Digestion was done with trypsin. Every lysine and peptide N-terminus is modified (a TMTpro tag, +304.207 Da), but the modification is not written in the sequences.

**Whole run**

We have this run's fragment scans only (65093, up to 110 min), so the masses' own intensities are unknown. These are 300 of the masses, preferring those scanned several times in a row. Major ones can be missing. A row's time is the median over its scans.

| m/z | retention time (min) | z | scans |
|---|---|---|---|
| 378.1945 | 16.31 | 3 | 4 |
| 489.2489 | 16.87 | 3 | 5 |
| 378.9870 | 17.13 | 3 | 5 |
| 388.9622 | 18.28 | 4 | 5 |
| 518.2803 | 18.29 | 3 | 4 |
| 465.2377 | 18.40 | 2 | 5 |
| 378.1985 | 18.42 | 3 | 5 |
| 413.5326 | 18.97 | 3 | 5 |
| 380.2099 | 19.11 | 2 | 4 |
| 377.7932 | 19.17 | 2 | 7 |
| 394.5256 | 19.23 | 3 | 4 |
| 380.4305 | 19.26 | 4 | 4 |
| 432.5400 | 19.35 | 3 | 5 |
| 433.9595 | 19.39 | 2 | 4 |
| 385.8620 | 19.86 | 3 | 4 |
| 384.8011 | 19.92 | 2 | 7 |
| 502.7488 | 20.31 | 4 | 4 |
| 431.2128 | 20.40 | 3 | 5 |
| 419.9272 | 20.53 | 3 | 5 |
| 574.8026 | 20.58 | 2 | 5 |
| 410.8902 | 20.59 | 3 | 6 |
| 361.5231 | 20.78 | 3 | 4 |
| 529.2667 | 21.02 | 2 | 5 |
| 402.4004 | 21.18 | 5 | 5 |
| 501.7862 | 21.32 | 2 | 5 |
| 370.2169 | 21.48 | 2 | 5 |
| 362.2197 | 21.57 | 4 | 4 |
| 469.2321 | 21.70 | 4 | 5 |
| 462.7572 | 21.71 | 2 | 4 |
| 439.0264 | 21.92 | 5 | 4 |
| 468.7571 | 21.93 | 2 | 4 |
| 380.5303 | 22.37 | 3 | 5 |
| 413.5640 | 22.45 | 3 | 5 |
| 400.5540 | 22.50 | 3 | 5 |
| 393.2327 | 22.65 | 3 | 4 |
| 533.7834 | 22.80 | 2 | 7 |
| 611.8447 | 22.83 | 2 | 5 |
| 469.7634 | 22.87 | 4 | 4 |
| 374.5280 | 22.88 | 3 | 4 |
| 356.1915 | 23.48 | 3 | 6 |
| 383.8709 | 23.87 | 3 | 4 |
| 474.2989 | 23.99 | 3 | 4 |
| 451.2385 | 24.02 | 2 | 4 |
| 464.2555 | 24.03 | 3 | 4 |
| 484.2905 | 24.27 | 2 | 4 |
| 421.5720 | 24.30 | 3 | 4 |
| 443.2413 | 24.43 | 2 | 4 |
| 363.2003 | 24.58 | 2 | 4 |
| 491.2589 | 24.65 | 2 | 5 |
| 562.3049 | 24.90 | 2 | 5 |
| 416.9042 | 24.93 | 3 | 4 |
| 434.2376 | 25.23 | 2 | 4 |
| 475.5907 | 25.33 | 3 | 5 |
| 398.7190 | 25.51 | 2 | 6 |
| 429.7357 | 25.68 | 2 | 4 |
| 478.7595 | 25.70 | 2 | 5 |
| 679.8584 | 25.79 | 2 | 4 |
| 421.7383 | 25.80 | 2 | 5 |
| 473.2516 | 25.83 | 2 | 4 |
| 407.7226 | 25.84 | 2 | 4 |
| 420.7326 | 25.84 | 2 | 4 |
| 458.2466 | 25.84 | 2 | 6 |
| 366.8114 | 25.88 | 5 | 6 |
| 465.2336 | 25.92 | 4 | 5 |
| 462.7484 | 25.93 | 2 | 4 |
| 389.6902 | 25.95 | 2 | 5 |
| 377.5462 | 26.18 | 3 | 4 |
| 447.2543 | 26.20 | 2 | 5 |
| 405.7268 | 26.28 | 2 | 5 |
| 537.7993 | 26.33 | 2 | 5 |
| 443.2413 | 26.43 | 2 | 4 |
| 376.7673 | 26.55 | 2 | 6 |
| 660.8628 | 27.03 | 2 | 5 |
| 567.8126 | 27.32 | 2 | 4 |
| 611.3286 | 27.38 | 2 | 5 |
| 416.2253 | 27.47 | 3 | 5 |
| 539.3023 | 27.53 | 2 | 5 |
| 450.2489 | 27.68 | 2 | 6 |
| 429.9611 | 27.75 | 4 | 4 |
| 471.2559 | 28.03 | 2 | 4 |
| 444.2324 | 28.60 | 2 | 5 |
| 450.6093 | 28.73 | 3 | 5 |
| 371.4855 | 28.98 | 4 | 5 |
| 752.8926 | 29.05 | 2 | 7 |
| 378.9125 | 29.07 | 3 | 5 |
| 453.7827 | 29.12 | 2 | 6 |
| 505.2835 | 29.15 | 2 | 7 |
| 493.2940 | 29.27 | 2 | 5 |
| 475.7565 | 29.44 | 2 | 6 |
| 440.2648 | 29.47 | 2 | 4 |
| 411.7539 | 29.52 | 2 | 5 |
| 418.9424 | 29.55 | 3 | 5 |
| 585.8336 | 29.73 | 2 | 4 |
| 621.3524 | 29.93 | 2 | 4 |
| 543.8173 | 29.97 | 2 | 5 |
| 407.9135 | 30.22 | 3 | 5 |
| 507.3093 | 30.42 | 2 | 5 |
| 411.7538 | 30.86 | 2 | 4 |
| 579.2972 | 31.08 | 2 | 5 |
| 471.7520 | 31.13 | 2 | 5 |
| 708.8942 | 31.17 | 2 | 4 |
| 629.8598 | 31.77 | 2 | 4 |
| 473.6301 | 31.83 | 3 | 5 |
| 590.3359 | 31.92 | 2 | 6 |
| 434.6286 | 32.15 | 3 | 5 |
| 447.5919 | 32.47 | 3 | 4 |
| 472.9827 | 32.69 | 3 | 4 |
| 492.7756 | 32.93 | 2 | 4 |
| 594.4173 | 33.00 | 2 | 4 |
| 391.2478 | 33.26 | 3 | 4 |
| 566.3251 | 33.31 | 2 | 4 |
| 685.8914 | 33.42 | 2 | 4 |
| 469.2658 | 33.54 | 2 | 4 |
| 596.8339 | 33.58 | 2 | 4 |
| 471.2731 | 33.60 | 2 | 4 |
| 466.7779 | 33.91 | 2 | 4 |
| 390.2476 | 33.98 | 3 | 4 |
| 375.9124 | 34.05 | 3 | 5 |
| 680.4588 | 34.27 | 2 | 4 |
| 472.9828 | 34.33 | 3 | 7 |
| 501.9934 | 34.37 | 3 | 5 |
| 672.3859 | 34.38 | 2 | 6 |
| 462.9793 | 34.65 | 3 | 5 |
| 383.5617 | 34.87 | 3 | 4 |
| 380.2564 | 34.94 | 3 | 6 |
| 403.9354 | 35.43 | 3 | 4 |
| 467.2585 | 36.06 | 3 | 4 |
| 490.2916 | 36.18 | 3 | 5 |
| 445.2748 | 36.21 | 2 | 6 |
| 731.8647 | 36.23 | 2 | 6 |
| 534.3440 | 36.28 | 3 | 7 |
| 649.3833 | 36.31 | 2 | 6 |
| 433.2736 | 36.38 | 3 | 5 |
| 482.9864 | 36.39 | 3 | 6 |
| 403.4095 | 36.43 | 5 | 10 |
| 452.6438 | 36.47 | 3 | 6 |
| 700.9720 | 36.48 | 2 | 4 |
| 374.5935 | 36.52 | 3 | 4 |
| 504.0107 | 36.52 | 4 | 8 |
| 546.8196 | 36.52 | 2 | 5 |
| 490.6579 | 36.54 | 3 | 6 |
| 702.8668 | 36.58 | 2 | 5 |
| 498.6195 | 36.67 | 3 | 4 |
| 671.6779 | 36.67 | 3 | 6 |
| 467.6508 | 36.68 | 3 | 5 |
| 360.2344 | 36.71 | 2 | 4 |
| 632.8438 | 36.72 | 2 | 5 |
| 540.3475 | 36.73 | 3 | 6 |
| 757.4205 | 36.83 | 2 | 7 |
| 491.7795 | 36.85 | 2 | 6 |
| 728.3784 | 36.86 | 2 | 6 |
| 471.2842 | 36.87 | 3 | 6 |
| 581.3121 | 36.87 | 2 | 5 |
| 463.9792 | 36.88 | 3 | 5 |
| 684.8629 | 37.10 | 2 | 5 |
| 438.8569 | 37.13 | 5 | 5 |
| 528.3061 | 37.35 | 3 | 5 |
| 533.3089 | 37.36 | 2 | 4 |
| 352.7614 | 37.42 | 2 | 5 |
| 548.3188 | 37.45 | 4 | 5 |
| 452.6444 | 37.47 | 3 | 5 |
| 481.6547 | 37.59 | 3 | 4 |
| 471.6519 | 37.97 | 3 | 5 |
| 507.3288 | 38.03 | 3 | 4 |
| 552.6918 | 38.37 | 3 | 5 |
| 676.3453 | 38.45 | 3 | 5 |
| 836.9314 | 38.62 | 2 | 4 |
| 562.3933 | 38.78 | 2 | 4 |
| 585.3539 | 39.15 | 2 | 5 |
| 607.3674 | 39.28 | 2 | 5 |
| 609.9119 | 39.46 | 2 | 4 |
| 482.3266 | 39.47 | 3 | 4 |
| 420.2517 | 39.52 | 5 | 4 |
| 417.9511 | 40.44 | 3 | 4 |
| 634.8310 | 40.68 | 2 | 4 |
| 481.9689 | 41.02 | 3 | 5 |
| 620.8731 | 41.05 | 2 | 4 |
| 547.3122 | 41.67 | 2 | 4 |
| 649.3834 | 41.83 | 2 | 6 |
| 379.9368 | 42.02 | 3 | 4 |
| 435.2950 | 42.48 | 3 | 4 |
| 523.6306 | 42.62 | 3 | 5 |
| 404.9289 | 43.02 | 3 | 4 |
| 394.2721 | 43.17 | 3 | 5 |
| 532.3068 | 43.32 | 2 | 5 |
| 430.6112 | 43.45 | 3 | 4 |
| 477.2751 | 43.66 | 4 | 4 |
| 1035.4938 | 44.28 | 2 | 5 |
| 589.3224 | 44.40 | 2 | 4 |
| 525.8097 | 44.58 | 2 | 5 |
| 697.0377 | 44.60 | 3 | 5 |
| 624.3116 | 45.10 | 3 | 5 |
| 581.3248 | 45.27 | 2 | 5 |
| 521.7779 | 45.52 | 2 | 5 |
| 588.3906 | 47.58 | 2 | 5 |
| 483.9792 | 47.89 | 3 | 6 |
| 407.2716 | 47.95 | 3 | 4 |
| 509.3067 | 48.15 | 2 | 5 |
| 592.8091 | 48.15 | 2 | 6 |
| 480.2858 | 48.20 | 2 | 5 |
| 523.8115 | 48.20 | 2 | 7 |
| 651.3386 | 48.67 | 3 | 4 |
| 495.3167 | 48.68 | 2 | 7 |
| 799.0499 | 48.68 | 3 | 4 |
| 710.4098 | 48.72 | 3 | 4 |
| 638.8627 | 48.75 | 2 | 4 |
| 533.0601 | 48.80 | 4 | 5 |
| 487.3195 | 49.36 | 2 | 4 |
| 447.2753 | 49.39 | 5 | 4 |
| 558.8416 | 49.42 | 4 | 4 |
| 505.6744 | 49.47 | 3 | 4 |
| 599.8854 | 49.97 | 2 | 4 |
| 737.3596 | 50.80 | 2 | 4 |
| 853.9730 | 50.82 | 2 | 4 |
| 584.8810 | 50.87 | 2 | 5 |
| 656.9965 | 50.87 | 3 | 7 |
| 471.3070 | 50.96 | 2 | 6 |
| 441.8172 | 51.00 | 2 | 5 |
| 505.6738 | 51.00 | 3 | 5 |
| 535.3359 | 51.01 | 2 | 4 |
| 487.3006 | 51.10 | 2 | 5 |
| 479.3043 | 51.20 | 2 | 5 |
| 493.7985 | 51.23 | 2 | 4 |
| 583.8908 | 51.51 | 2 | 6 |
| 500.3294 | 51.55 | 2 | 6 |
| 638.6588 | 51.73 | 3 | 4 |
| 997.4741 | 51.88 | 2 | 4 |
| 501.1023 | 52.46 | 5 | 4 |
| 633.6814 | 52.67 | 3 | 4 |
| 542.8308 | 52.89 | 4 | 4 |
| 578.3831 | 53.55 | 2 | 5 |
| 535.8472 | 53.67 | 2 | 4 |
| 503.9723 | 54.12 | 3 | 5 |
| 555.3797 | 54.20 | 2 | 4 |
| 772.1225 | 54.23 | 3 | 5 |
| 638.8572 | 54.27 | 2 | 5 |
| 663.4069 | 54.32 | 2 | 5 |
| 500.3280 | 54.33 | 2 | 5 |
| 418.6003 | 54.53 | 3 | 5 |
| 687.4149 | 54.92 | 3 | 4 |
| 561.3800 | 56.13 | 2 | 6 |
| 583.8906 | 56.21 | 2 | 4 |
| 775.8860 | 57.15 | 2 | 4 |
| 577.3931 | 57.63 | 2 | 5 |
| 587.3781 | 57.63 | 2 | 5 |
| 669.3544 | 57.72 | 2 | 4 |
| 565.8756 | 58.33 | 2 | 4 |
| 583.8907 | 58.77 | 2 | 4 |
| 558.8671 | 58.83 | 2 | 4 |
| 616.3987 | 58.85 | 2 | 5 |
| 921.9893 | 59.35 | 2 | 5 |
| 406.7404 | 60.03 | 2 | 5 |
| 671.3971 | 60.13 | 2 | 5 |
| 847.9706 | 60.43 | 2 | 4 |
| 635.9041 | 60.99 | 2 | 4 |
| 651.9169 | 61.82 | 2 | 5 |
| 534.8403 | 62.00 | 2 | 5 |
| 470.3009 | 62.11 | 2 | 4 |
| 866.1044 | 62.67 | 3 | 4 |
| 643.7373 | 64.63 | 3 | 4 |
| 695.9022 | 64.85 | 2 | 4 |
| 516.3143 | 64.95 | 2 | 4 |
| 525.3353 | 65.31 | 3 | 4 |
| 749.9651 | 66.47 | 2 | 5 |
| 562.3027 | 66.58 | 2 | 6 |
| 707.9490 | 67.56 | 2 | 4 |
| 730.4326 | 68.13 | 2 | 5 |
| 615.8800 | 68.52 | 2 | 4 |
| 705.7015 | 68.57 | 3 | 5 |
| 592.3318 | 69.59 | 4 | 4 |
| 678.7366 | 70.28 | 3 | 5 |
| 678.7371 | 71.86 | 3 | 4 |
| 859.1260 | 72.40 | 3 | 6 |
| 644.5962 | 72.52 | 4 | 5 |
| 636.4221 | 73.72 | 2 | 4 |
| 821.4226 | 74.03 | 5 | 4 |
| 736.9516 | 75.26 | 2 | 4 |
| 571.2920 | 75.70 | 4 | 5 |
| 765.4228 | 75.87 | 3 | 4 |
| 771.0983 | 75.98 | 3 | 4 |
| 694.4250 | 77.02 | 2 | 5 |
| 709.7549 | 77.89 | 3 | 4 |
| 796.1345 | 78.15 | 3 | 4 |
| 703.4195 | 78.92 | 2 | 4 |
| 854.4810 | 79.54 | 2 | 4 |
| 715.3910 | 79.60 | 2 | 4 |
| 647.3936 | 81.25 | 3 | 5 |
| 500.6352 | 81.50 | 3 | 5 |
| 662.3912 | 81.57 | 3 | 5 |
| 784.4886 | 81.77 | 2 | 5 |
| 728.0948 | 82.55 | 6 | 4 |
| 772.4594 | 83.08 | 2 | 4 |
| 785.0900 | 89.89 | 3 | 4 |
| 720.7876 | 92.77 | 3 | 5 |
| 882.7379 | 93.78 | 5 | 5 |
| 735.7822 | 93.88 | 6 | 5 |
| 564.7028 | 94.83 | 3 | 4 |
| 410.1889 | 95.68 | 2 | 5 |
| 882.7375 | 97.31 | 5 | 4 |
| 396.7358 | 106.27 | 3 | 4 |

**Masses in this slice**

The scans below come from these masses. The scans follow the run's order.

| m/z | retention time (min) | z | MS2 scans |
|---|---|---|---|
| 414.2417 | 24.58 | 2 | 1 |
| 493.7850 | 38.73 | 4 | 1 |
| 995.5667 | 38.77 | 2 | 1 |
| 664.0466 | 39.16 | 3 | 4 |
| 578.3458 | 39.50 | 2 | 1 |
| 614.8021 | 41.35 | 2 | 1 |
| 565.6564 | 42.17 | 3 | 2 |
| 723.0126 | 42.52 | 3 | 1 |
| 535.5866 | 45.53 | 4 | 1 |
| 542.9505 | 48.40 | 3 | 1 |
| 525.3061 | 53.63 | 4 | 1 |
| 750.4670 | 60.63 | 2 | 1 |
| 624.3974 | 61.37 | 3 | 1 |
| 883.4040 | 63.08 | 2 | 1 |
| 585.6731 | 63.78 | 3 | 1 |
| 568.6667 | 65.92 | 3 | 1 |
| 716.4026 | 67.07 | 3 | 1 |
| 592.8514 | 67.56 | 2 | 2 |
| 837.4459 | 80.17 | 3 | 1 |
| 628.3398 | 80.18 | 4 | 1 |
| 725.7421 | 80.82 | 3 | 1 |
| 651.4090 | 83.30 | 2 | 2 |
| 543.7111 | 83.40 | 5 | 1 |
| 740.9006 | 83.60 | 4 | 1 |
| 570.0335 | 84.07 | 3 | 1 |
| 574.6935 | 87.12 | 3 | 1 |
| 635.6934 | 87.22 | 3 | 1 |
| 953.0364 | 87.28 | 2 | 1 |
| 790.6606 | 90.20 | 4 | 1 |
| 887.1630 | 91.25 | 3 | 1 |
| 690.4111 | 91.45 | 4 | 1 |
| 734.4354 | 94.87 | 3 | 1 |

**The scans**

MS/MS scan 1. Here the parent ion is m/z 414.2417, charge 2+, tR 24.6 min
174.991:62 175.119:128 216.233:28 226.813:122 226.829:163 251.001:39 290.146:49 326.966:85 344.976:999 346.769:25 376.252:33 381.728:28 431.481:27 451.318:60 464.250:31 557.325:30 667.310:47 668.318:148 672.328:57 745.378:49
Interpretation: no confident match

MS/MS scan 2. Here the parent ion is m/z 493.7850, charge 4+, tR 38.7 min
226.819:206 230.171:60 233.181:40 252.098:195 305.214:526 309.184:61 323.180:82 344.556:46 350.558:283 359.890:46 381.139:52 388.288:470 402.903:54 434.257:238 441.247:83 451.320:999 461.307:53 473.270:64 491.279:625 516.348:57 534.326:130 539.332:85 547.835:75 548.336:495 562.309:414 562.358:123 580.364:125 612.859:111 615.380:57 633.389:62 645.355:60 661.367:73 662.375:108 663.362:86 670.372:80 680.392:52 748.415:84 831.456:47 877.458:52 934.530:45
Interpretation: EGATKED[Dehydrated]AEK
Probability: 0.60
Other contenders: EGATKEDAE[Dehydrated]K 0.20
Ion assignments (first sequence):
226.819 206 ?
230.171 60 ?
233.181 40 ?
252.098 195 ?
305.214 526 tag ion
309.184 61 ?
323.180 82 ?
344.556 46 ?
350.558 283 ?
359.890 46 ?
381.139 52 ?
388.288 470 ?
402.903 54 ?
434.257 238 b1
441.247 83 ?
451.320 999 y1
461.307 53 ?
473.270 64 b2-H2O
491.279 625 b2
516.348 57 ?
534.326 130 a3
539.332 85 b5-H2O++
547.835 75 ?
548.336 495 b5++
562.309 414 ?
562.358 123 y2-H2O
580.364 125 y2
612.859 111 b6++
615.380 57 ?
633.389 62 y3-H2O
645.355 60 b4-H2O
661.367 73 b7++
662.375 108 ?
663.362 86 b4
670.372 80 ?
680.392 52 ?
748.415 84 y4
831.456 47 ?
877.458 52 y5
934.530 45 ?

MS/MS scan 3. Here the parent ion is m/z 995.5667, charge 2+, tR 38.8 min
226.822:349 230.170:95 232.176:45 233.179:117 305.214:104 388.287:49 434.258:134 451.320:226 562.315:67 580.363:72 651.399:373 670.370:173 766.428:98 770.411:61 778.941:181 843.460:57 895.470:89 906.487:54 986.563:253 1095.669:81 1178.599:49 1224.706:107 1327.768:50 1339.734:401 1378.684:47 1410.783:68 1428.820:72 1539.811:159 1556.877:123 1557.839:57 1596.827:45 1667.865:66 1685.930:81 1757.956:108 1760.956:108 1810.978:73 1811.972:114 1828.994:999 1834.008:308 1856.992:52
Interpretation: EGATKEDAEK
Probability: 0.99
Ion assignments:
226.822 349 ?
230.170 95 ?
232.176 45 ?
233.179 117 ?
305.214 104 tag ion
388.287 49 ?
434.258 134 b1
451.320 226 y1
562.315 67 b3
580.363 72 y2
651.399 373 y3
670.370 173 b7++
766.428 98 y4
770.411 61 b9++
778.941 181 y9++
843.460 57 ?
895.470 89 y5
906.487 54 ?
986.563 253 prec-H2O++
1095.669 81 b5
1178.599 49 ?
1224.706 107 b6
1327.768 50 y6
1339.734 401 b7
1378.684 47 ?
1410.783 68 b8
1428.820 72 y7
1539.811 159 b9
1556.877 123 y9
1557.839 57 ?
1596.827 45 ?
1667.865 66 ?
1685.930 81 ?
1757.956 108 ?
1760.956 108 ?
1810.978 73 ?
1811.972 114 ?
1828.994 999 ?
1834.008 308 ?
1856.992 52 ?

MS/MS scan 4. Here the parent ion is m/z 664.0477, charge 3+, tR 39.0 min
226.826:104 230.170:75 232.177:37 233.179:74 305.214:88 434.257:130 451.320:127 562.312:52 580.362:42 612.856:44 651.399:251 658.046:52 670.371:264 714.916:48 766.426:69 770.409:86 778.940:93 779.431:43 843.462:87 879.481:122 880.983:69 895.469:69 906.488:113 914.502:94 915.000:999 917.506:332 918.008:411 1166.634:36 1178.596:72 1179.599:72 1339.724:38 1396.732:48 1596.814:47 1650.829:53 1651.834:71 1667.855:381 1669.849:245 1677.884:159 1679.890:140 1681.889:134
Same neutral mass as scan 3, at another charge and at about the same time. Shared peaks include that scan's b7++, b9++, y1, y2, y3, y4, y5 and y9++.
Interpretation: EGATKEDAEK
Probability: 0.99
Ion assignments:
226.826 104 ?
230.170 75 ?
232.177 37 ?
233.179 74 ?
305.214 88 tag ion
434.257 130 b1
451.320 127 y1
562.312 52 b3
580.362 42 y2
612.856 44 b6++
651.399 251 y3
658.046 52 prec-H2O+++
670.371 264 b7++
714.916 48 y7++
766.426 69 y4
770.409 86 b9++
778.940 93 y9++
779.431 43 ?
843.462 87 ?
879.481 122 ?
880.983 69 ?
895.469 69 y5
906.488 113 ?
914.502 94 ?
915.000 999 ?
917.506 332 ?
918.008 411 ?
1166.634 36 ?
1178.596 72 ?
1179.599 72 ?
1339.724 38 b7
1396.732 48 ?
1596.814 47 ?
1650.829 53 ?
1651.834 71 ?
1667.855 381 ?
1669.849 245 ?
1677.884 159 ?
1679.890 140 ?
1681.889 134 ?

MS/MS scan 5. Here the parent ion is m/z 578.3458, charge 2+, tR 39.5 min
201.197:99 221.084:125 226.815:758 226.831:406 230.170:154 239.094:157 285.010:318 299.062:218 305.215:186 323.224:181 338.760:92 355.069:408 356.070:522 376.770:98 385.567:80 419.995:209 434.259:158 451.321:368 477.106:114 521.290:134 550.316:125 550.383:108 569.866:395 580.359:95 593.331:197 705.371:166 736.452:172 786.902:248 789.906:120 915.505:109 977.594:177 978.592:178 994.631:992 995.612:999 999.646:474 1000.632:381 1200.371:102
Interpretation: unassigned

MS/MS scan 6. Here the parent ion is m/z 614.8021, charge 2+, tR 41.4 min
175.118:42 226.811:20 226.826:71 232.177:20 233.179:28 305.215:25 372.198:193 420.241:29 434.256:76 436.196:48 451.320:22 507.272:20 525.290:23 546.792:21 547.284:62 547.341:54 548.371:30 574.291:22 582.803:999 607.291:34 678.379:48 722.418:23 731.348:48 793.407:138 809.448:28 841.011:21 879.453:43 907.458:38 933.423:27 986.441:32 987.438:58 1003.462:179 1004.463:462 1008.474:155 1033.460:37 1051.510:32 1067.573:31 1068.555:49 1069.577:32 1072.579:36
Interpretation: ELMDNM[Oxidation]R
Probability: 0.90
Ion assignments:
175.118 42 y1
226.811 20 ?
226.826 71 ?
232.177 20 ?
233.179 28 ?
305.215 25 tag ion
372.198 193 y3-CH4SO
420.241 29 ?
434.256 76 b1
436.196 48 y3
451.320 22 ?
507.272 20 ?
525.290 23 ?
546.792 21 ?
547.284 62 ?
547.341 54 b2
548.371 30 ?
574.291 22 ?
582.803 999 prec-CH4SO++
607.291 34 ?
678.379 48 b3
722.418 23 ?
731.348 48 y6-CH4SO
793.407 138 b4
809.448 28 ?
841.011 21 ?
879.453 43 a5
907.458 38 b5
933.423 27 ?
986.441 32 ?
987.438 58 ?
1003.462 179 ?
1004.463 462 ?
1008.474 155 ?
1033.460 37 ?
1051.510 32 ?
1067.573 31 ?
1068.555 49 ?
1069.577 32 ?
1072.579 36 ?

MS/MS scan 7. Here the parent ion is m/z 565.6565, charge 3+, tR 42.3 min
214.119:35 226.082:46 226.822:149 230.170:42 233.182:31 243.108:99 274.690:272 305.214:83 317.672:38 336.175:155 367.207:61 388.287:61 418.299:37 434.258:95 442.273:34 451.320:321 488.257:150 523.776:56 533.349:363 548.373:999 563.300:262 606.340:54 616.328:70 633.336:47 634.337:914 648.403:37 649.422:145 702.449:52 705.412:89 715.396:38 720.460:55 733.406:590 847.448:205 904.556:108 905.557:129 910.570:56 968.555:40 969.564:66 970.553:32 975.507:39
Interpretation: EEAVNQATPK
Probability: 0.99
Ion assignments:
214.119 35 int. VN
226.082 46 ?
226.822 149 ?
230.170 42 ?
233.182 31 ?
243.108 99 int. NQ
274.690 272 y2++
305.214 83 tag ion
317.672 38 ?
336.175 155 ?
367.207 61 ?
388.287 61 ?
418.299 37 ?
434.258 95 b1
442.273 34 ?
451.320 321 y1
488.257 150 ?
523.776 56 ?
533.349 363 ?
548.373 999 y2
563.300 262 b2
606.340 54 a3
616.328 70 b3-H2O
633.336 47 ?
634.337 914 b3
648.403 37 ?
649.422 145 y3
702.449 52 y4-H2O
705.412 89 a4
715.396 38 b4-H2O
720.460 55 y4
733.406 590 b4
847.448 205 b5
904.556 108 ?
905.557 129 ?
910.570 56 ?
968.555 40 ?
969.564 66 ?
970.553 32 ?
975.507 39 b6

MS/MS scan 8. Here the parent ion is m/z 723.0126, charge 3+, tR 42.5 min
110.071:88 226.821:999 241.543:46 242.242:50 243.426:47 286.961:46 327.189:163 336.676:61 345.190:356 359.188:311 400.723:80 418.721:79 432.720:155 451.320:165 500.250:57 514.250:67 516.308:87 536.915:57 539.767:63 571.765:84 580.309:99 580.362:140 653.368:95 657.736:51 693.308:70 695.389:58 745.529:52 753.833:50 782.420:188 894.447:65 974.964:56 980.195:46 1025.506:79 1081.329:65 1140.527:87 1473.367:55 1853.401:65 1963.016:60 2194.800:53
Interpretation: M[Oxidation]QHFYDNESDEK
Probability: 0.99
Ion assignments:
110.071 88 immonium H
226.821 999 ?
241.543 46 ?
242.242 50 ?
243.426 47 ?
286.961 46 ?
327.189 163 ?
336.676 61 ?
345.190 356 ?
359.188 311 b3++
400.723 80 ?
418.721 79 ?
432.720 155 b4++
451.320 165 y1
500.250 57 ?
514.250 67 b5++
516.308 87 b2-CH4SO
536.915 57 ?
539.767 63 ?
571.765 84 b6++
580.309 99 b2
580.362 140 y2
653.368 95 b3-CH4SO
657.736 51 ?
693.308 70 b8++
695.389 58 y3
745.529 52 ?
753.833 50 ?
782.420 188 y4
894.447 65 ?
974.964 56 ?
980.195 46 ?
1025.506 79 y6
1081.329 65 ?
1140.527 87 y7
1473.367 55 ?
1853.401 65 ?
1963.016 60 ?
2194.800 53 ?

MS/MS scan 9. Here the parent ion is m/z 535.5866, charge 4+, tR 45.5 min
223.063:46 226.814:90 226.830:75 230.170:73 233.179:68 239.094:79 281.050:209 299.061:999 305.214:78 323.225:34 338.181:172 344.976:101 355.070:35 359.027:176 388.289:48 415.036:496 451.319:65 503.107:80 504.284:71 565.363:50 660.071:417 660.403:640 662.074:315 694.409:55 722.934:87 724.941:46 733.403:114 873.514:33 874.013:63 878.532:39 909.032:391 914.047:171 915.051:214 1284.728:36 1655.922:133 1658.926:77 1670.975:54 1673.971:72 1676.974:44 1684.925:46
Interpretation: KKFEENK
Probability: 0.90
Ion assignments:
223.063 46 ?
226.814 90 ?
226.830 75 ?
230.170 73 ?
233.179 68 ?
239.094 79 ?
281.050 209 ?
299.061 999 ?
305.214 78 tag ion
323.225 34 ?
338.181 172 ?
344.976 101 ?
355.070 35 ?
359.027 176 ?
388.289 48 ?
415.036 496 ?
451.319 65 y1
503.107 80 ?
504.284 71 ?
565.363 50 y2
660.071 417 ?
660.403 640 ?
662.074 315 ?
694.409 55 y3
722.934 87 ?
724.941 46 ?
733.403 114 ?
873.514 33 ?
874.013 63 ?
878.532 39 ?
909.032 391 ?
914.047 171 ?
915.051 214 ?
1284.728 36 ?
1655.922 133 ?
1658.926 77 ?
1670.975 54 b6-H2O
1673.971 72 ?
1676.974 44 ?
1684.925 46 ?

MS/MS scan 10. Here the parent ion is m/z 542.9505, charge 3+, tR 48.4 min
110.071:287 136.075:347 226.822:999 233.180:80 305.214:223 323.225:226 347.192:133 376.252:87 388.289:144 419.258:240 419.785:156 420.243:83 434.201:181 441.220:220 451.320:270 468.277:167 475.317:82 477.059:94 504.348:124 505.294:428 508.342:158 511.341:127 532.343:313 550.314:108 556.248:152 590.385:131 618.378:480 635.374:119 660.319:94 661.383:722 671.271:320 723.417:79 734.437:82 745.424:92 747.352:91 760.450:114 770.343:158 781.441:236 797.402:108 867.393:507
Interpretation: NLEVPVDDHER
Probability: 0.99
Ion assignments:
110.071 287 immonium H
136.075 347 ?
226.822 999 ?
233.180 80 ?
305.214 223 tag ion
323.225 226 ?
347.192 133 ?
376.252 87 ?
388.289 144 ?
419.258 240 b1
419.785 156 ?
420.243 83 ?
434.201 181 y7++
441.220 220 y3
451.320 270 ?
468.277 167 ?
475.317 82 ?
477.059 94 ?
504.348 124 a2
505.294 428 ?
508.342 158 ?
511.341 127 ?
532.343 313 b2
550.314 108 ?
556.248 152 y4
590.385 131 ?
618.378 480 ?
635.374 119 ?
660.319 94 ?
661.383 722 b3
671.271 320 y5
723.417 79 ?
734.437 82 ?
745.424 92 ?
747.352 91 ?
760.450 114 b4
770.343 158 y6
781.441 236 ?
797.402 108 ?
867.393 507 y7

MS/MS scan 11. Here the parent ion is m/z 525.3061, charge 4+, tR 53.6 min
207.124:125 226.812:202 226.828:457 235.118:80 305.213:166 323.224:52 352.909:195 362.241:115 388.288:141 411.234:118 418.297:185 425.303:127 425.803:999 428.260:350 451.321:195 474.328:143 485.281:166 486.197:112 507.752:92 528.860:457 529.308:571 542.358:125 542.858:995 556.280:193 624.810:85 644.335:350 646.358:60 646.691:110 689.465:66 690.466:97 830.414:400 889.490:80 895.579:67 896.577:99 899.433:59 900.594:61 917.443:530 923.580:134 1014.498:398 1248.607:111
Interpretation: IKPHPSWDTPVGR
Probability: 0.99
Ion assignments:
207.124 125 int. PH-CO
226.812 202 ?
226.828 457 ?
235.118 80 int. PH
305.213 166 tag ion
323.224 52 ?
352.909 195 ?
362.241 115 b4+++
388.288 141 ?
411.234 118 y4-NH3
418.297 185 b1
425.303 127 ?
425.803 999 b2++
428.260 350 y4
451.321 195 ?
474.328 143 b3++
485.281 166 ?
486.197 112 int. PSWD
507.752 92 y9++
528.860 457 ?
529.308 571 y5
542.358 125 ?
542.858 995 b4++
556.280 193 ?
624.810 85 y11++
644.335 350 y6
646.358 60 ?
646.691 110 ?
689.465 66 ?
690.466 97 ?
830.414 400 y7
889.490 80 ?
895.579 67 ?
896.577 99 ?
899.433 59 y8-H2O
900.594 61 ?
917.443 530 y8
923.580 134 ?
1014.498 398 y9
1248.607 111 y11

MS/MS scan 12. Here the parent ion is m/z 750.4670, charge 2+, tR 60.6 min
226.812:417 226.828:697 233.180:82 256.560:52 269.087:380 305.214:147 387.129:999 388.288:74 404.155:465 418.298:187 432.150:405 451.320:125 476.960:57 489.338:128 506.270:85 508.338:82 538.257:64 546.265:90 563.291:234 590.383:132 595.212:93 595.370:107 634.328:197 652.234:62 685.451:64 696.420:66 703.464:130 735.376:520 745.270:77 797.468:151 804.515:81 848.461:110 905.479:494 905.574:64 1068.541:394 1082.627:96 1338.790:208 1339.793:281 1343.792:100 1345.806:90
Interpretation: LATITTSGK
Probability: 0.99
Ion assignments:
226.812 417 ?
226.828 697 ?
233.180 82 ?
256.560 52 ?
269.087 380 ?
305.214 147 tag ion
387.129 999 ?
388.288 74 ?
404.155 465 ?
418.298 187 b1
432.150 405 ?
451.320 125 y1
476.960 57 ?
489.338 128 b2
506.270 85 ?
508.338 82 y2
538.257 64 ?
546.265 90 ?
563.291 234 ?
590.383 132 b3
595.212 93 ?
595.370 107 y3
634.328 197 ?
652.234 62 ?
685.451 64 b4-H2O
696.420 66 y4
703.464 130 b4
735.376 520 ?
745.270 77 ?
797.468 151 y5
804.515 81 b5
848.461 110 ?
905.479 494 ?
905.574 64 b6
1068.541 394 ?
1082.627 96 y8
1338.790 208 ?
1339.793 281 ?
1343.792 100 ?
1345.806 90 ?

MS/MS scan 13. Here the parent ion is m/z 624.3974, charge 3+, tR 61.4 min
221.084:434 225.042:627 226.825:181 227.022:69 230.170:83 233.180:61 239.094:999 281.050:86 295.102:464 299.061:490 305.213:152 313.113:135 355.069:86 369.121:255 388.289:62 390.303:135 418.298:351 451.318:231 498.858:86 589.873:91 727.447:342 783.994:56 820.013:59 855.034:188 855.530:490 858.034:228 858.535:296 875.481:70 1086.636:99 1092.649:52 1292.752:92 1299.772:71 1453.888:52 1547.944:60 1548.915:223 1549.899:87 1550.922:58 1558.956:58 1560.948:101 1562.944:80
Interpretation: LPSASDLKK
Probability: 0.35
Ion assignments:
221.084 434 ?
225.042 627 ?
226.825 181 ?
227.022 69 ?
230.170 83 ?
233.180 61 ?
239.094 999 ?
281.050 86 ?
295.102 464 ?
299.061 490 ?
305.213 152 tag ion
313.113 135 ?
355.069 86 ?
369.121 255 ?
388.289 62 ?
390.303 135 a1
418.298 351 b1
451.318 231 y1
498.858 86 y3++
589.873 91 ?
727.447 342 y8++
783.994 56 ?
820.013 59 ?
855.034 188 ?
855.530 490 ?
858.034 228 ?
858.535 296 ?
875.481 70 b6
1086.636 99 ?
1092.649 52 ?
1292.752 92 ?
1299.772 71 ?
1453.888 52 y8
1547.944 60 ?
1548.915 223 ?
1549.899 87 ?
1550.922 58 ?
1558.956 58 ?
1560.948 101 ?
1562.944 80 ?

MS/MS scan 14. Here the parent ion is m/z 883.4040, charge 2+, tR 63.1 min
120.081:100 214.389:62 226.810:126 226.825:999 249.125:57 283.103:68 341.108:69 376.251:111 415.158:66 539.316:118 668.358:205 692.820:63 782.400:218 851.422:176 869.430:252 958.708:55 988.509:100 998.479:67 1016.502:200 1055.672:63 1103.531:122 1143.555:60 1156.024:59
Interpretation: AYENSFSGNQDVM
Probability: 0.99
Ion assignments:
120.081 100 immonium F
214.389 62 ?
226.810 126 ?
226.825 999 ?
249.125 57 y2
283.103 68 ?
341.108 69 ?
376.251 111 b1
415.158 66 int. GNQD
539.316 118 b2
668.358 205 b3
692.820 63 ?
782.400 218 b4
851.422 176 b5-H2O
869.430 252 b5
958.708 55 ?
988.509 100 a6
998.479 67 b6-H2O
1016.502 200 b6
1055.672 63 ?
1103.531 122 b7
1143.555 60 ?
1156.024 59 ?

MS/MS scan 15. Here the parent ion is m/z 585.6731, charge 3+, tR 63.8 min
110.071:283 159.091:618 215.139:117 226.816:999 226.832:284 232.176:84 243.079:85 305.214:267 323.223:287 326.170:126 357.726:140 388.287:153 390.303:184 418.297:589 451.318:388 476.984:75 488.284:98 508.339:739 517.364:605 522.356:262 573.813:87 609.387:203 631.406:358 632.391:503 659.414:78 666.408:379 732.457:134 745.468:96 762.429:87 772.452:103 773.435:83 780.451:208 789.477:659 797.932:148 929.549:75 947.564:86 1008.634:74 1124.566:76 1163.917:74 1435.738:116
Interpretation: LVNTGWNGTGK
Probability: 0.99
Ion assignments:
110.071 283 ?
159.091 618 immonium W
215.139 117 ?
226.816 999 ?
226.832 284 ?
232.176 84 ?
243.079 85 ?
305.214 267 tag ion
323.223 287 ?
326.170 126 ?
357.726 140 ?
388.287 153 ?
390.303 184 a1
418.297 589 b1
451.318 388 y1
476.984 75 ?
488.284 98 ?
508.339 739 y2
517.364 605 b2
522.356 262 ?
573.813 87 ?
609.387 203 y3
631.406 358 b3
632.391 503 ?
659.414 78 ?
666.408 379 y4
732.457 134 b4
745.468 96 ?
762.429 87 ?
772.452 103 b5-NH3
773.435 83 ?
780.451 208 y5
789.477 659 b5
797.932 148 ?
929.549 75 ?
947.564 86 ?
1008.634 74 ?
1124.566 76 ?
1163.917 74 ?
1435.738 116 ?

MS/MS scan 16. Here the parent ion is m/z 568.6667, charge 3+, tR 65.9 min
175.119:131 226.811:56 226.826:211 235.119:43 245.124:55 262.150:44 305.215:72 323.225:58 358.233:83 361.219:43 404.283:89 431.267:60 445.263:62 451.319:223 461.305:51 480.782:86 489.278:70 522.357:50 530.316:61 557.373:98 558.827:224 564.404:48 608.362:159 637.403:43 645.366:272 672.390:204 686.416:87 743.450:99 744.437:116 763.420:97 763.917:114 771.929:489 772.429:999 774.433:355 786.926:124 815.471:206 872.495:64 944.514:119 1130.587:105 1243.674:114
Interpretation: RLWEAVGVQVSR
Probability: 0.99
Ion assignments:
175.119 131 y1
226.811 56 ?
226.826 211 ?
235.119 43 ?
245.124 55 y2-NH3
262.150 44 y2
305.215 72 tag ion
323.225 58 ?
358.233 83 ?
361.219 43 y3
404.283 89 ?
431.267 60 ?
445.263 62 b4++
451.319 223 ?
461.305 51 ?
480.782 86 b5++
489.278 70 y4
522.357 50 ?
530.316 61 b6++
557.373 98 b2-NH3
558.827 224 b7++
564.404 48 ?
608.362 159 b8++
637.403 43 ?
645.366 272 y6
672.390 204 b9++
686.416 87 ?
743.450 99 b3-NH3
744.437 116 y7
763.420 97 ?
763.917 114 ?
771.929 489 ?
772.429 999 ?
774.433 355 ?
786.926 124 ?
815.471 206 y8
872.495 64 b4-NH3
944.514 119 y9
1130.587 105 y10
1243.674 114 y11

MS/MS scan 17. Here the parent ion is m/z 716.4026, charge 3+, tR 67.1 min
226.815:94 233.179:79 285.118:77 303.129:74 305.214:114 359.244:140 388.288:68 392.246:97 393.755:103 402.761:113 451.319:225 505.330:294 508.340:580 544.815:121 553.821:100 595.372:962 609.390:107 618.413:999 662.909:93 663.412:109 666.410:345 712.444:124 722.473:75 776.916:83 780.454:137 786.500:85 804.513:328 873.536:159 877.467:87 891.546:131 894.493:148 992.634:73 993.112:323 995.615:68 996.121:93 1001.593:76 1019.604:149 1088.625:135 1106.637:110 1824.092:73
Interpretation: SLLVSSQSFNNASGK
Probability: 0.99
Ion assignments:
226.815 94 ?
233.179 79 ?
285.118 77 int. SSQ-H2O
303.129 74 int. SSQ
305.214 114 tag ion
359.244 140 ?
388.288 68 ?
392.246 97 b1
393.755 103 ?
402.761 113 ?
451.319 225 y1
505.330 294 b2
508.340 580 y2
544.815 121 ?
553.821 100 ?
595.372 962 y3
609.390 107 ?
618.413 999 b3
662.909 93 ?
663.412 109 ?
666.410 345 y4
712.444 124 ?
722.473 75 ?
776.916 83 ?
780.454 137 y5
786.500 85 b5-H2O
804.513 328 b5
873.536 159 b6-H2O
877.467 87 y6-NH3
891.546 131 b6
894.493 148 y6
992.634 73 ?
993.112 323 ?
995.615 68 ?
996.121 93 ?
1001.593 76 b7-H2O
1019.604 149 b7
1088.625 135 b8-H2O
1106.637 110 b8
1824.092 73 ?

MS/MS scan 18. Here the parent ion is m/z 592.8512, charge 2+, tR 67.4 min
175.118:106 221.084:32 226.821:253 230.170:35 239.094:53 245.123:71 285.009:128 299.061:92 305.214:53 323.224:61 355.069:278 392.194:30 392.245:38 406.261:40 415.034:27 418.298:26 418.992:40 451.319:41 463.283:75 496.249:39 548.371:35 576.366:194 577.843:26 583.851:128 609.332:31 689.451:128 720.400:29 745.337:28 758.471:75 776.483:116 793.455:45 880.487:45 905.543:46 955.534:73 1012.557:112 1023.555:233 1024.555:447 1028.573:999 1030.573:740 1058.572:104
Interpretation: SALLSFSR
Probability: 0.99
Ion assignments:
175.118 106 y1
221.084 32 ?
226.821 253 ?
230.170 35 ?
239.094 53 ?
245.123 71 y2-NH3
285.009 128 ?
299.061 92 ?
305.214 53 tag ion
323.224 61 ?
355.069 278 ?
392.194 30 y3-NH3
392.245 38 b1
406.261 40 ?
415.034 27 ?
418.298 26 ?
418.992 40 ?
451.319 41 ?
463.283 75 b2
496.249 39 y4
548.371 35 a3
576.366 194 b3
577.843 26 ?
583.851 128 prec-H2O++
609.332 31 y5
689.451 128 b4
720.400 29 ?
745.337 28 ?
758.471 75 b5-H2O
776.483 116 b5
793.455 45 y7
880.487 45 ?
905.543 46 b6-H2O
955.534 73 ?
1012.557 112 ?
1023.555 233 ?
1024.555 447 ?
1028.573 999 ?
1030.573 740 ?
1058.572 104 ?

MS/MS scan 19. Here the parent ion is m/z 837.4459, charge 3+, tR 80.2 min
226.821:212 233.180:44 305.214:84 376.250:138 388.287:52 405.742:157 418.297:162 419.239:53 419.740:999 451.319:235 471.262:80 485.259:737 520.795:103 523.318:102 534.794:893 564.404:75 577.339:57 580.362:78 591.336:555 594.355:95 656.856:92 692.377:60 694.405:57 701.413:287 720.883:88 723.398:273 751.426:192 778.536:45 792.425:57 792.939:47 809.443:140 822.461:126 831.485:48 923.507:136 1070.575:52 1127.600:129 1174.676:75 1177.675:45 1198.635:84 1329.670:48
Interpretation: IPADHMVLMAGFTAGNEK
Probability: 0.90
Ion assignments:
226.821 212 ?
233.180 44 ?
305.214 84 tag ion
376.250 138 ?
388.287 52 ?
405.742 157 ?
418.297 162 b1
419.239 53 ?
419.740 999 b5++
451.319 235 y1
471.262 80 ?
485.259 737 b6++
520.795 103 ?
523.318 102 ?
534.794 893 b7++
564.404 75 ?
577.339 57 ?
580.362 78 y2
591.336 555 b8++
594.355 95 ?
656.856 92 b9++
692.377 60 b10++
694.405 57 y3
701.413 287 b4
720.883 88 b11++
723.398 273 ?
751.426 192 y4
778.536 45 ?
792.425 57 ?
792.939 47 ?
809.443 140 ?
822.461 126 y5
831.485 48 ?
923.507 136 y6
1070.575 52 y7
1127.600 129 y8
1174.676 75 ?
1177.675 45 ?
1198.635 84 y9
1329.670 48 y10

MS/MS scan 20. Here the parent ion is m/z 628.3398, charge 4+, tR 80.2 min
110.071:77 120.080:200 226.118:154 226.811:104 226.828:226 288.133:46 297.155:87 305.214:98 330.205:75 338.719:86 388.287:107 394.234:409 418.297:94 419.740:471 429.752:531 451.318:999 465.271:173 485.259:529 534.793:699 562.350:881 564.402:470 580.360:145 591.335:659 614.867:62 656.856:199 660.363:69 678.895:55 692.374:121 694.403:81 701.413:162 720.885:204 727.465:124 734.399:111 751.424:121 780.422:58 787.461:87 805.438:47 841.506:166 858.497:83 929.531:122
The same neutral mass as scan 19, at another charge and at about the same time. Shared peaks include that scan's b8++, b9++, b10++, b11++, y1, y2, y3 and y4.
Interpretation: IPADHMVLMAGFTAGNEK
Probability: 0.99
Ion assignments:
110.071 77 immonium H
120.080 200 immonium F
226.118 154 ?
226.811 104 ?
226.828 226 ?
288.133 46 ?
297.155 87 ?
305.214 98 tag ion
330.205 75 ?
338.719 86 ?
388.287 107 ?
394.234 409 ?
418.297 94 b1
419.740 471 b5++
429.752 531 ?
451.318 999 y1
465.271 173 ?
485.259 529 b6++
534.793 699 b7++
562.350 881 y2-H2O
564.402 470 ?
580.360 145 y2
591.335 659 b8++
614.867 62 ?
656.856 199 b9++
660.363 69 ?
678.895 55 ?
692.374 121 b10++
694.403 81 y3
701.413 162 b4
720.885 204 b11++
727.465 124 ?
734.399 111 y4-NH3
751.424 121 y4
780.422 58 ?
787.461 87 ?
805.438 47 y5-NH3
841.506 166 ?
858.497 83 ?
929.531 122 ?
Probably co-isolated: SGLPQAALNYIK (3+, m/z 628.38): y2 at 564.402 | y3 at 727.465 | b5 at 787.461 | y4 at 841.506 | b6 at 858.497 | b7 at 929.531

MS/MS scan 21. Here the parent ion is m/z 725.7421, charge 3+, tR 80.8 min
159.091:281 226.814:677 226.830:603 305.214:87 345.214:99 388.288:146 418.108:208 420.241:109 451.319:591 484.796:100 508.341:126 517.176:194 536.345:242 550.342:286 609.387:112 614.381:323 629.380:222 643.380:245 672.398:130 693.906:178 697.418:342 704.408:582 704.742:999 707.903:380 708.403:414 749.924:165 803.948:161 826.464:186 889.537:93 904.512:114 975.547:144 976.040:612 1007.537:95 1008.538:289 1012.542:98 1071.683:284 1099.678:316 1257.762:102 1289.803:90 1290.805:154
Interpretation: LRDLSPLWEM[Oxidation]YK
Probability: 0.99
Ion assignments:
159.091 281 immonium W
226.814 677 ?
226.830 603 ?
305.214 87 tag ion
345.214 99 b3++
388.288 146 ?
418.108 208 ?
420.241 109 ?
451.319 591 y1
484.796 100 b6-H2O++
508.341 126 ?
517.176 194 ?
536.345 242 ?
550.342 286 b7++
609.387 112 ?
614.381 323 y2
629.380 222 ?
643.380 245 b8++
672.398 130 b3-NH3
693.906 178 ?
697.418 342 y3-CH4SO
704.408 582 prec-CH4SO+++
704.742 999 prec-CH4SO+++ iso1
707.903 380 b9++
708.403 414 b9++ iso1
749.924 165 ?
803.948 161 ?
826.464 186 y4-CH4SO
889.537 93 b5
904.512 114 ?
975.547 144 ?
976.040 612 ?
1007.537 95 ?
1008.538 289 ?
1012.542 98 y5-CH4SO
1071.683 284 a7
1099.678 316 b7
1257.762 102 ?
1289.803 90 ?
1290.805 154 ?

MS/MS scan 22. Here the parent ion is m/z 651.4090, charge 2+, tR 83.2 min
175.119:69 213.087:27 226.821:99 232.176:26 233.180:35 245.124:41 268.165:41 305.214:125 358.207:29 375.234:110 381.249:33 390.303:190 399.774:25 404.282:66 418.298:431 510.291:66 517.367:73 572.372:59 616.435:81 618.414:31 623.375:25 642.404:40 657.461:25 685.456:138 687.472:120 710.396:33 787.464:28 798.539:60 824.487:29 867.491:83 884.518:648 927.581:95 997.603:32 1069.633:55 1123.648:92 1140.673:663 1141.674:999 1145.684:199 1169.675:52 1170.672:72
Interpretation: LPGILELSR
Probability: 0.99
Ion assignments:
175.119 69 y1
213.087 27 ?
226.821 99 ?
232.176 26 ?
233.180 35 ?
245.124 41 y2-NH3
268.165 41 int. PGI
305.214 125 tag ion
358.207 29 y3-NH3
375.234 110 y3
381.249 33 int. PGIL
390.303 190 a1
399.774 25 ?
404.282 66 ?
418.298 431 b1
510.291 66 int. PGILE
517.367 73 ?
572.372 59 b3
616.435 81 ?
618.414 31 ?
623.375 25 int. PGILEL
642.404 40 prec-H2O++
657.461 25 a4
685.456 138 b4
687.472 120 ?
710.396 33 ?
787.464 28 y7
798.539 60 b5
824.487 29 ?
867.491 83 y8-NH3
884.518 648 y8
927.581 95 b6
997.603 32 ?
1069.633 55 ?
1123.648 92 ?
1140.673 663 ?
1141.674 999 ?
1145.684 199 ?
1169.675 52 ?
1170.672 72 ?

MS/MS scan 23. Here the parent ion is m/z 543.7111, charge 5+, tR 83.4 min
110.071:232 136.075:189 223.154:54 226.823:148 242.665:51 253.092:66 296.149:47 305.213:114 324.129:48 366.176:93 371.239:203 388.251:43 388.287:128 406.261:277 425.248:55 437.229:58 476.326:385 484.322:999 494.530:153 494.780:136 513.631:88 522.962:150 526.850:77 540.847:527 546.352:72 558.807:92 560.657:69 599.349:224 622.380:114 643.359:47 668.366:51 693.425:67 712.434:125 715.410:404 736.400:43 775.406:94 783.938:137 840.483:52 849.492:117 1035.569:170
Interpretation: TIKEYADHIWHIDPVRL
Probability: 0.99
Ion assignments:
110.071 232 immonium H
136.075 189 immonium Y
223.154 54 ?
226.823 148 ?
242.665 51 y4++
253.092 66 int. DH
296.149 47 ?
305.213 114 tag ion
324.129 48 int. ADH
366.176 93 int. DHI
371.239 203 ?
388.251 43 ?
388.287 128 ?
406.261 277 b1
425.248 55 y7++
437.229 58 int. HIW
476.326 385 b3++
484.322 999 y4
494.530 153 ?
494.780 136 ?
513.631 88 ?
522.962 150 b8+++
526.850 77 ?
540.847 527 b4++
546.352 72 ?
558.807 92 ?
560.657 69 b9+++
599.349 224 y5
622.380 114 b5++
643.359 47 y10++
668.366 51 b11+++
693.425 67 ?
712.434 125 y6
715.410 404 b7++
736.400 43 ?
775.406 94 ?
783.938 137 b8++
840.483 52 b9++
849.492 117 y7
1035.569 170 y8

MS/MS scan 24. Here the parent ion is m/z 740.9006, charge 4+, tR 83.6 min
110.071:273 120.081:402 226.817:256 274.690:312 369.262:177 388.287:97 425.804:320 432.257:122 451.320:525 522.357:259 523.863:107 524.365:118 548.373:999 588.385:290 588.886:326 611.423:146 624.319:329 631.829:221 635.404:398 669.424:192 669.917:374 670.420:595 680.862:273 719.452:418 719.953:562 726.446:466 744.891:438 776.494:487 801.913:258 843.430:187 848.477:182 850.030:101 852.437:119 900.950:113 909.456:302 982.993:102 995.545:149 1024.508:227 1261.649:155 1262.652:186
Interpretation: TTGGGAVFHDLQNTNFTFLSPK
Probability: 0.99
Ion assignments:
110.071 273 immonium H
120.081 402 immonium F
226.817 256 ?
274.690 312 y2++
369.262 177 ?
388.287 97 ?
425.804 320 ?
432.257 122 ?
451.320 525 y1
522.357 259 ?
523.863 107 ?
524.365 118 ?
548.373 999 y2
588.385 290 ?
588.886 326 ?
611.423 146 ?
624.319 329 b10++
631.829 221 ?
635.404 398 y3
669.424 192 ?
669.917 374 ?
670.420 595 ?
680.862 273 b11++
719.452 418 ?
719.953 562 ?
726.446 466 ?
744.891 438 b12++
776.494 487 ?
801.913 258 b13++
843.430 187 b14-H2O++
848.477 182 b7
850.030 101 ?
852.437 119 b14++
900.950 113 b15-NH3++
909.456 302 b15++
982.993 102 b16++
995.545 149 b8
1024.508 227 b17-H2O++
1261.649 155 ?
1262.652 186 ?

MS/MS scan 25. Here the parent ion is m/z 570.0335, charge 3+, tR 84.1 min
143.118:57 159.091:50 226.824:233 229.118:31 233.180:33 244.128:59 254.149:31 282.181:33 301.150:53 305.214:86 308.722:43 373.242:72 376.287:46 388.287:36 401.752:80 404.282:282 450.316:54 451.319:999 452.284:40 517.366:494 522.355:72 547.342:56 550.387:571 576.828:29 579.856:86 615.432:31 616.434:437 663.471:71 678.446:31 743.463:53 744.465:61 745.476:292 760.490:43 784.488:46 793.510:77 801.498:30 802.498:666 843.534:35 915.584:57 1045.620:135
Interpretation: LVVGELIGTAK
Probability: 0.50
Other contenders: LVVGLEIGTAK 0.25
Ion assignments (first sequence):
143.118 57 ?
159.091 50 ?
226.824 233 ?
229.118 31 ?
233.180 33 ?
244.128 59 ?
254.149 31 ?
282.181 33 ?
301.150 53 ?
305.214 86 tag ion
308.722 43 ?
373.242 72 ?
376.287 46 ?
388.287 36 ?
401.752 80 ?
404.282 282 ?
450.316 54 ?
451.319 999 y1
452.284 40 ?
517.366 494 b2
522.355 72 y2
547.342 56 ?
550.387 571 ?
576.828 29 ?
579.856 86 ?
615.432 31 ?
616.434 437 b3
663.471 71 ?
678.446 31 ?
743.463 53 ?
744.465 61 ?
745.476 292 ?
760.490 43 ?
784.488 46 b5-H2O
793.510 77 y5
801.498 30 ?
802.498 666 b5
843.534 35 ?
915.584 57 b6
1045.620 135 ?

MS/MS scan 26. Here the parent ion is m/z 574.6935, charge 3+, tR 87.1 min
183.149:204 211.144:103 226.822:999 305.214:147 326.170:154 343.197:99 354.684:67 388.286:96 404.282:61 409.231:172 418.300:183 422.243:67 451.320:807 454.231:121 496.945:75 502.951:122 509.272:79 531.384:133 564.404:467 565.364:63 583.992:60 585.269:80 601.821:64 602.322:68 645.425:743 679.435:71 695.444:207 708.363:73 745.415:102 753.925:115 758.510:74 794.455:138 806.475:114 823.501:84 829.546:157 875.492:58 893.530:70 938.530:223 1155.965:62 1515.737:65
Interpretation: ILNIAVDDLK
Probability: 0.99
Ion assignments:
183.149 204 ?
211.144 103 ?
226.822 999 ?
305.214 147 tag ion
326.170 154 ?
343.197 99 ?
354.684 67 ?
388.286 96 ?
404.282 61 ?
409.231 172 ?
418.300 183 b1
422.243 67 ?
451.320 807 y1
454.231 121 ?
496.945 75 ?
502.951 122 ?
509.272 79 ?
531.384 133 b2
564.404 467 y2
565.364 63 ?
583.992 60 ?
585.269 80 ?
601.821 64 ?
602.322 68 ?
645.425 743 b3
679.435 71 y3
695.444 207 ?
708.363 73 ?
745.415 102 ?
753.925 115 ?
758.510 74 b4
794.455 138 y4
806.475 114 ?
823.501 84 ?
829.546 157 b5
875.492 58 ?
893.530 70 y5
938.530 223 ?
1155.965 62 ?
1515.737 65 ?

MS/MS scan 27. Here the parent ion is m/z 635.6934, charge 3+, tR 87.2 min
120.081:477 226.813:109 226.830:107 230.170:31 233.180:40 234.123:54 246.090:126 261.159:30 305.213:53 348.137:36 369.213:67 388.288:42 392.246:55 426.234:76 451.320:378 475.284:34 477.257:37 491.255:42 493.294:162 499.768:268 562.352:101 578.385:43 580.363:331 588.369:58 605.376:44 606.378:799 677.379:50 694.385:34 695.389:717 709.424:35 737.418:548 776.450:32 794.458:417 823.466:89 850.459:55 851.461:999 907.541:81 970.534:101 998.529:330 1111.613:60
Interpretation: STLMNFLVDEK
Probability: 0.99
Ion assignments:
120.081 477 immonium F
226.813 109 ?
226.830 107 ?
230.170 31 ?
233.180 40 ?
234.123 54 ?
246.090 126 int. MN
261.159 30 int. FL
305.213 53 tag ion
348.137 36 ?
369.213 67 ?
388.288 42 ?
392.246 55 b1
426.234 76 ?
451.320 378 y1
475.284 34 b2-H2O
477.257 37 ?
491.255 42 ?
493.294 162 b2
499.768 268 ?
562.352 101 y2-H2O
578.385 43 a3
580.363 331 y2
588.369 58 b3-H2O
605.376 44 ?
606.378 799 b3
677.379 50 y3-H2O
694.385 34 ?
695.389 717 y3
709.424 35 a4
737.418 548 b4
776.450 32 y4-H2O
794.458 417 y4
823.466 89 a5
850.459 55 ?
851.461 999 b5
907.541 81 y5
970.534 101 a6
998.529 330 b6
1111.613 60 b7

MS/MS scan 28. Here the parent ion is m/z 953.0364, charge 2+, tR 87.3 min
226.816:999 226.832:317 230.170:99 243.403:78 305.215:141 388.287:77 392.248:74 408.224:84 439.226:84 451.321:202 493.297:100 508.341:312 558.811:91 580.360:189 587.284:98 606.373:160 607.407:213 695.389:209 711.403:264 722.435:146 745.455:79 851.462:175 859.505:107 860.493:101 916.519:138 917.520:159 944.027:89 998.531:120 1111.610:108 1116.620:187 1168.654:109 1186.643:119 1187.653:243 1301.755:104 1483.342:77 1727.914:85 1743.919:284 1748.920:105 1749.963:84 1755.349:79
Same neutral mass as scan 27, at another charge and at about the same time. Shared peaks include scan 27's b2, b3, b5, b6, b7, y1, y2 and y3.
Interpretation: STLMNFLVDEK
Probability: 0.99
Ion assignments:
226.816 999 ?
226.832 317 ?
230.170 99 ?
243.403 78 ?
305.215 141 tag ion
388.287 77 ?
392.248 74 b1
408.224 84 ?
439.226 84 ?
451.321 202 y1
493.297 100 b2
508.341 312 ?
558.811 91 ?
580.360 189 y2
587.284 98 ?
606.373 160 b3
607.407 213 ?
695.389 209 y3
711.403 264 ?
722.435 146 ?
745.455 79 ?
851.462 175 b5
859.505 107 ?
860.493 101 ?
916.519 138 ?
917.520 159 ?
944.027 89 prec-H2O++
998.531 120 b6
1111.610 108 b7
1116.620 187 ?
1168.654 109 y7
1186.643 119 ?
1187.653 243 ?
1301.755 104 ?
1483.342 77 ?
1727.914 85 ?
1743.919 284 ?
1748.920 105 ?
1749.963 84 ?
1755.349 79 ?

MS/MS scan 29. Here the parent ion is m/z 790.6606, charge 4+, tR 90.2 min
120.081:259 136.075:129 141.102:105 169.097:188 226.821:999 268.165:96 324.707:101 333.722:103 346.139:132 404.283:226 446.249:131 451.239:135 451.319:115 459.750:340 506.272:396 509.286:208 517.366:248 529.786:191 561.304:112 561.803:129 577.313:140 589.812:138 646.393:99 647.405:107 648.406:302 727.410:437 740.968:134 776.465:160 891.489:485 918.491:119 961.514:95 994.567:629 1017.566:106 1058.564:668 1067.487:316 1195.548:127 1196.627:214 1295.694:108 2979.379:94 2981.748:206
Interpretation: VQNTNGVYVVPAFTGLGAPYWDPYAR
Probability: 0.90
Ion assignments:
120.081 259 immonium F
136.075 129 immonium Y
141.102 105 ?
169.097 188 ?
226.821 999 ?
268.165 96 ?
324.707 101 ?
333.722 103 ?
346.139 132 ?
404.283 226 b1
446.249 131 ?
451.239 135 ?
451.319 115 ?
459.750 340 ?
506.272 396 y4
509.286 208 ?
517.366 248 ?
529.786 191 ?
561.304 112 ?
561.803 129 ?
577.313 140 ?
589.812 138 ?
646.393 99 b3
647.405 107 ?
648.406 302 ?
727.410 437 ?
740.968 134 ?
776.465 160 ?
891.489 485 ?
918.491 119 b6
961.514 95 ?
994.567 629 ?
1017.566 106 b7
1058.564 668 ?
1067.487 316 y8
1195.548 127 y10
1196.627 214 ?
1295.694 108 ?
2979.379 94 ?
2981.748 206 ?

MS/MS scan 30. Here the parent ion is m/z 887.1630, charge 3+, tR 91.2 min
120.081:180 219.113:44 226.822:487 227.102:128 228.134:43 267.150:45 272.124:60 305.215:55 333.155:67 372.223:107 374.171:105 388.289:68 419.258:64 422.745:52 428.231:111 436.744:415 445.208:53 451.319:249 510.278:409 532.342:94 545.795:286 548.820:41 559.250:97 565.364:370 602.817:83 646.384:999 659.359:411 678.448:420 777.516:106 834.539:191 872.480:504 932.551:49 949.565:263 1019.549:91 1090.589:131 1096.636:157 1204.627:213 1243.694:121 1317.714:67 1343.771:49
Interpretation: NLNPEFANIVFFN[Deamidated]GVLNK
Probability: 0.99
Ion assignments:
120.081 180 immonium F
219.113 44 int. FA
226.822 487 ?
227.102 128 int. PE
228.134 43 int. LN
267.150 45 ?
272.124 60 int. N[Deamidated]GV
305.215 55 tag ion
333.155 67 int. FAN
372.223 107 ?
374.171 105 int. PEF
388.289 68 ?
419.258 64 b1
422.745 52 ?
428.231 111 ?
436.744 415 ?
445.208 53 int. PEFA
451.319 249 y1
510.278 409 ?
532.342 94 b2
545.795 286 ?
548.820 41 y7++
559.250 97 int. PEFAN
565.364 370 y2
602.817 83 ?
646.384 999 b3
659.359 411 ?
678.448 420 y3
777.516 106 y4
834.539 191 y5
872.480 504 b5
932.551 49 ?
949.565 263 y6
1019.549 91 b6
1090.589 131 b7
1096.636 157 y7
1204.627 213 b8
1243.694 121 y8
1317.714 67 b9
1343.771 49 ?

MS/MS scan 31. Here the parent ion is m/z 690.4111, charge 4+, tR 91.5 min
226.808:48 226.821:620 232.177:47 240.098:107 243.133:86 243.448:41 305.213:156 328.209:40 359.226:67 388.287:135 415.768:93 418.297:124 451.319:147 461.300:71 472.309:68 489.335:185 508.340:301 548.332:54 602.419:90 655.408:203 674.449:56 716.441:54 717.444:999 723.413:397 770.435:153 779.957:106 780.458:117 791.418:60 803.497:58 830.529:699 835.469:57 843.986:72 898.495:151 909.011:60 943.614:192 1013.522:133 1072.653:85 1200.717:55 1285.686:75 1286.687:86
Interpretation: LALDLLEQIKN[Deamidated]GADFGK
Probability: 0.99
Ion assignments:
226.808 48 ?
226.821 620 ?
232.177 47 ?
240.098 107 ?
243.133 86 int. LE
243.448 41 ?
305.213 156 tag ion
328.209 40 y3++
359.226 67 ?
388.287 135 ?
415.768 93 ?
418.297 124 b1
451.319 147 y1
461.300 71 ?
472.309 68 ?
489.335 185 b2
508.340 301 y2
548.332 54 int. KN[Deamidated]
602.419 90 b3
655.408 203 y3
674.449 56 int. QIK
716.441 54 ?
717.444 999 b4
723.413 397 y8++
770.435 153 y4
779.957 106 y9++
780.458 117 y9++ iso1
791.418 60 ?
803.497 58 int. EQIK
830.529 699 b5
835.469 57 y10-NH3++
843.986 72 y10++
898.495 151 y6
909.011 60 ?
943.614 192 b6
1013.522 133 y7
1072.653 85 b7
1200.717 55 b8
1285.686 75 ?
1286.687 86 ?

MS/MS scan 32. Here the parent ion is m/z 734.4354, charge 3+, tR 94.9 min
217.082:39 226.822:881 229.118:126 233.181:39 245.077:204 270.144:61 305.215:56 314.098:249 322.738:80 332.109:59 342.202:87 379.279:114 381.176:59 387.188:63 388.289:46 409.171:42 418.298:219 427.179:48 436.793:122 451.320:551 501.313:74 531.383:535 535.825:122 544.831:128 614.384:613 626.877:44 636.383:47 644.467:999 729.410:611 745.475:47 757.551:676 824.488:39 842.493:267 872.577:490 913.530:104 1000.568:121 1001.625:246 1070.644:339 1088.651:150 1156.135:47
Interpretation: LLLLDESLSALDYK
Probability: 0.99
Ion assignments:
217.082 39 int. ES
226.822 881 ?
229.118 126 int. LD
233.181 39 ?
245.077 204 int. DE
270.144 61 ?
305.215 56 tag ion
314.098 249 int. DES-H2O
322.738 80 ?
332.109 59 int. DES
342.202 87 int. LLD
379.279 114 ?
381.176 59 ?
387.188 63 int. SALD
388.289 46 ?
409.171 42 ?
418.298 219 b1
427.179 48 ?
436.793 122 ?
451.320 551 y1
501.313 74 ?
531.383 535 b2
535.825 122 ?
544.831 128 ?
614.384 613 y2
626.877 44 ?
636.383 47 ?
644.467 999 b3
729.410 611 y3
745.475 47 ?
757.551 676 b4
824.488 39 y4-H2O
842.493 267 y4
872.577 490 b5
913.530 104 y5
1000.568 121 y6
1001.625 246 b6
1070.644 339 b7-H2O
1088.651 150 b7
1156.135 47 ?

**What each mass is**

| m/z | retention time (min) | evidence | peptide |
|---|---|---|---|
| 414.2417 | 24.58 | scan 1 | no label |
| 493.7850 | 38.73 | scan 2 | EGATKED[Dehydrated]AEK (uncertain) |
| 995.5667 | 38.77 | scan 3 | EGATKEDAEK |
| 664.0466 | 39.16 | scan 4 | EGATKEDAEK |
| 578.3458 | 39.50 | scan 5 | no label |
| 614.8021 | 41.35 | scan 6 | ELMDNM[Oxidation]R |
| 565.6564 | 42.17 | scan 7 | EEAVNQATPK |
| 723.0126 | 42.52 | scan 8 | M[Oxidation]QHFYDNESDEK |
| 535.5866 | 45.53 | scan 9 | KKFEENK |
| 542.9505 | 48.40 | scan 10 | NLEVPVDDHER |
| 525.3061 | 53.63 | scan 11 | IKPHPSWDTPVGR |
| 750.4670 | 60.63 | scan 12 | LATITTSGK |
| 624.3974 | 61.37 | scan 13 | LPSASDLKK (only a guess) |
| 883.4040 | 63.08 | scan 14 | AYENSFSGNQDVM |
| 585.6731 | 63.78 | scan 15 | LVNTGWNGTGK |
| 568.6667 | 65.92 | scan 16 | RLWEAVGVQVSR |
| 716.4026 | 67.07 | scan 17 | SLLVSSQSFNNASGK |
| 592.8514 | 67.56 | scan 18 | SALLSFSR |
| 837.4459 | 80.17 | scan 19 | IPADHMVLMAGFTAGNEK |
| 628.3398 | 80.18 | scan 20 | IPADHMVLMAGFTAGNEK |
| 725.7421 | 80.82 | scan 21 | LRDLSPLWEM[Oxidation]YK |
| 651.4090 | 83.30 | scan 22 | LPGILELSR |
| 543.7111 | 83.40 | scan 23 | TIKEYADHIWHIDPVRL |
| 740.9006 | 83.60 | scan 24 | TTGGGAVFHDLQNTNFTFLSPK |
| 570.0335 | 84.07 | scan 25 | LVVGELIGTAK (uncertain) |
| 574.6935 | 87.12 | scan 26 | ILNIAVDDLK |
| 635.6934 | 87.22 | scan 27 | STLMNFLVDEK |
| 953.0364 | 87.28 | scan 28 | STLMNFLVDEK |
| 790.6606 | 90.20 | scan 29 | VQNTNGVYVVPAFTGLGAPYWDPYAR |
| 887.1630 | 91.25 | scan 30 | NLNPEFANIVFFN[Deamidated]GVLNK |
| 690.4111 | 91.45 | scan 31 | LALDLLEQIKN[Deamidated]GADFGK |
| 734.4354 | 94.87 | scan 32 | LLLLDESLSALDYK |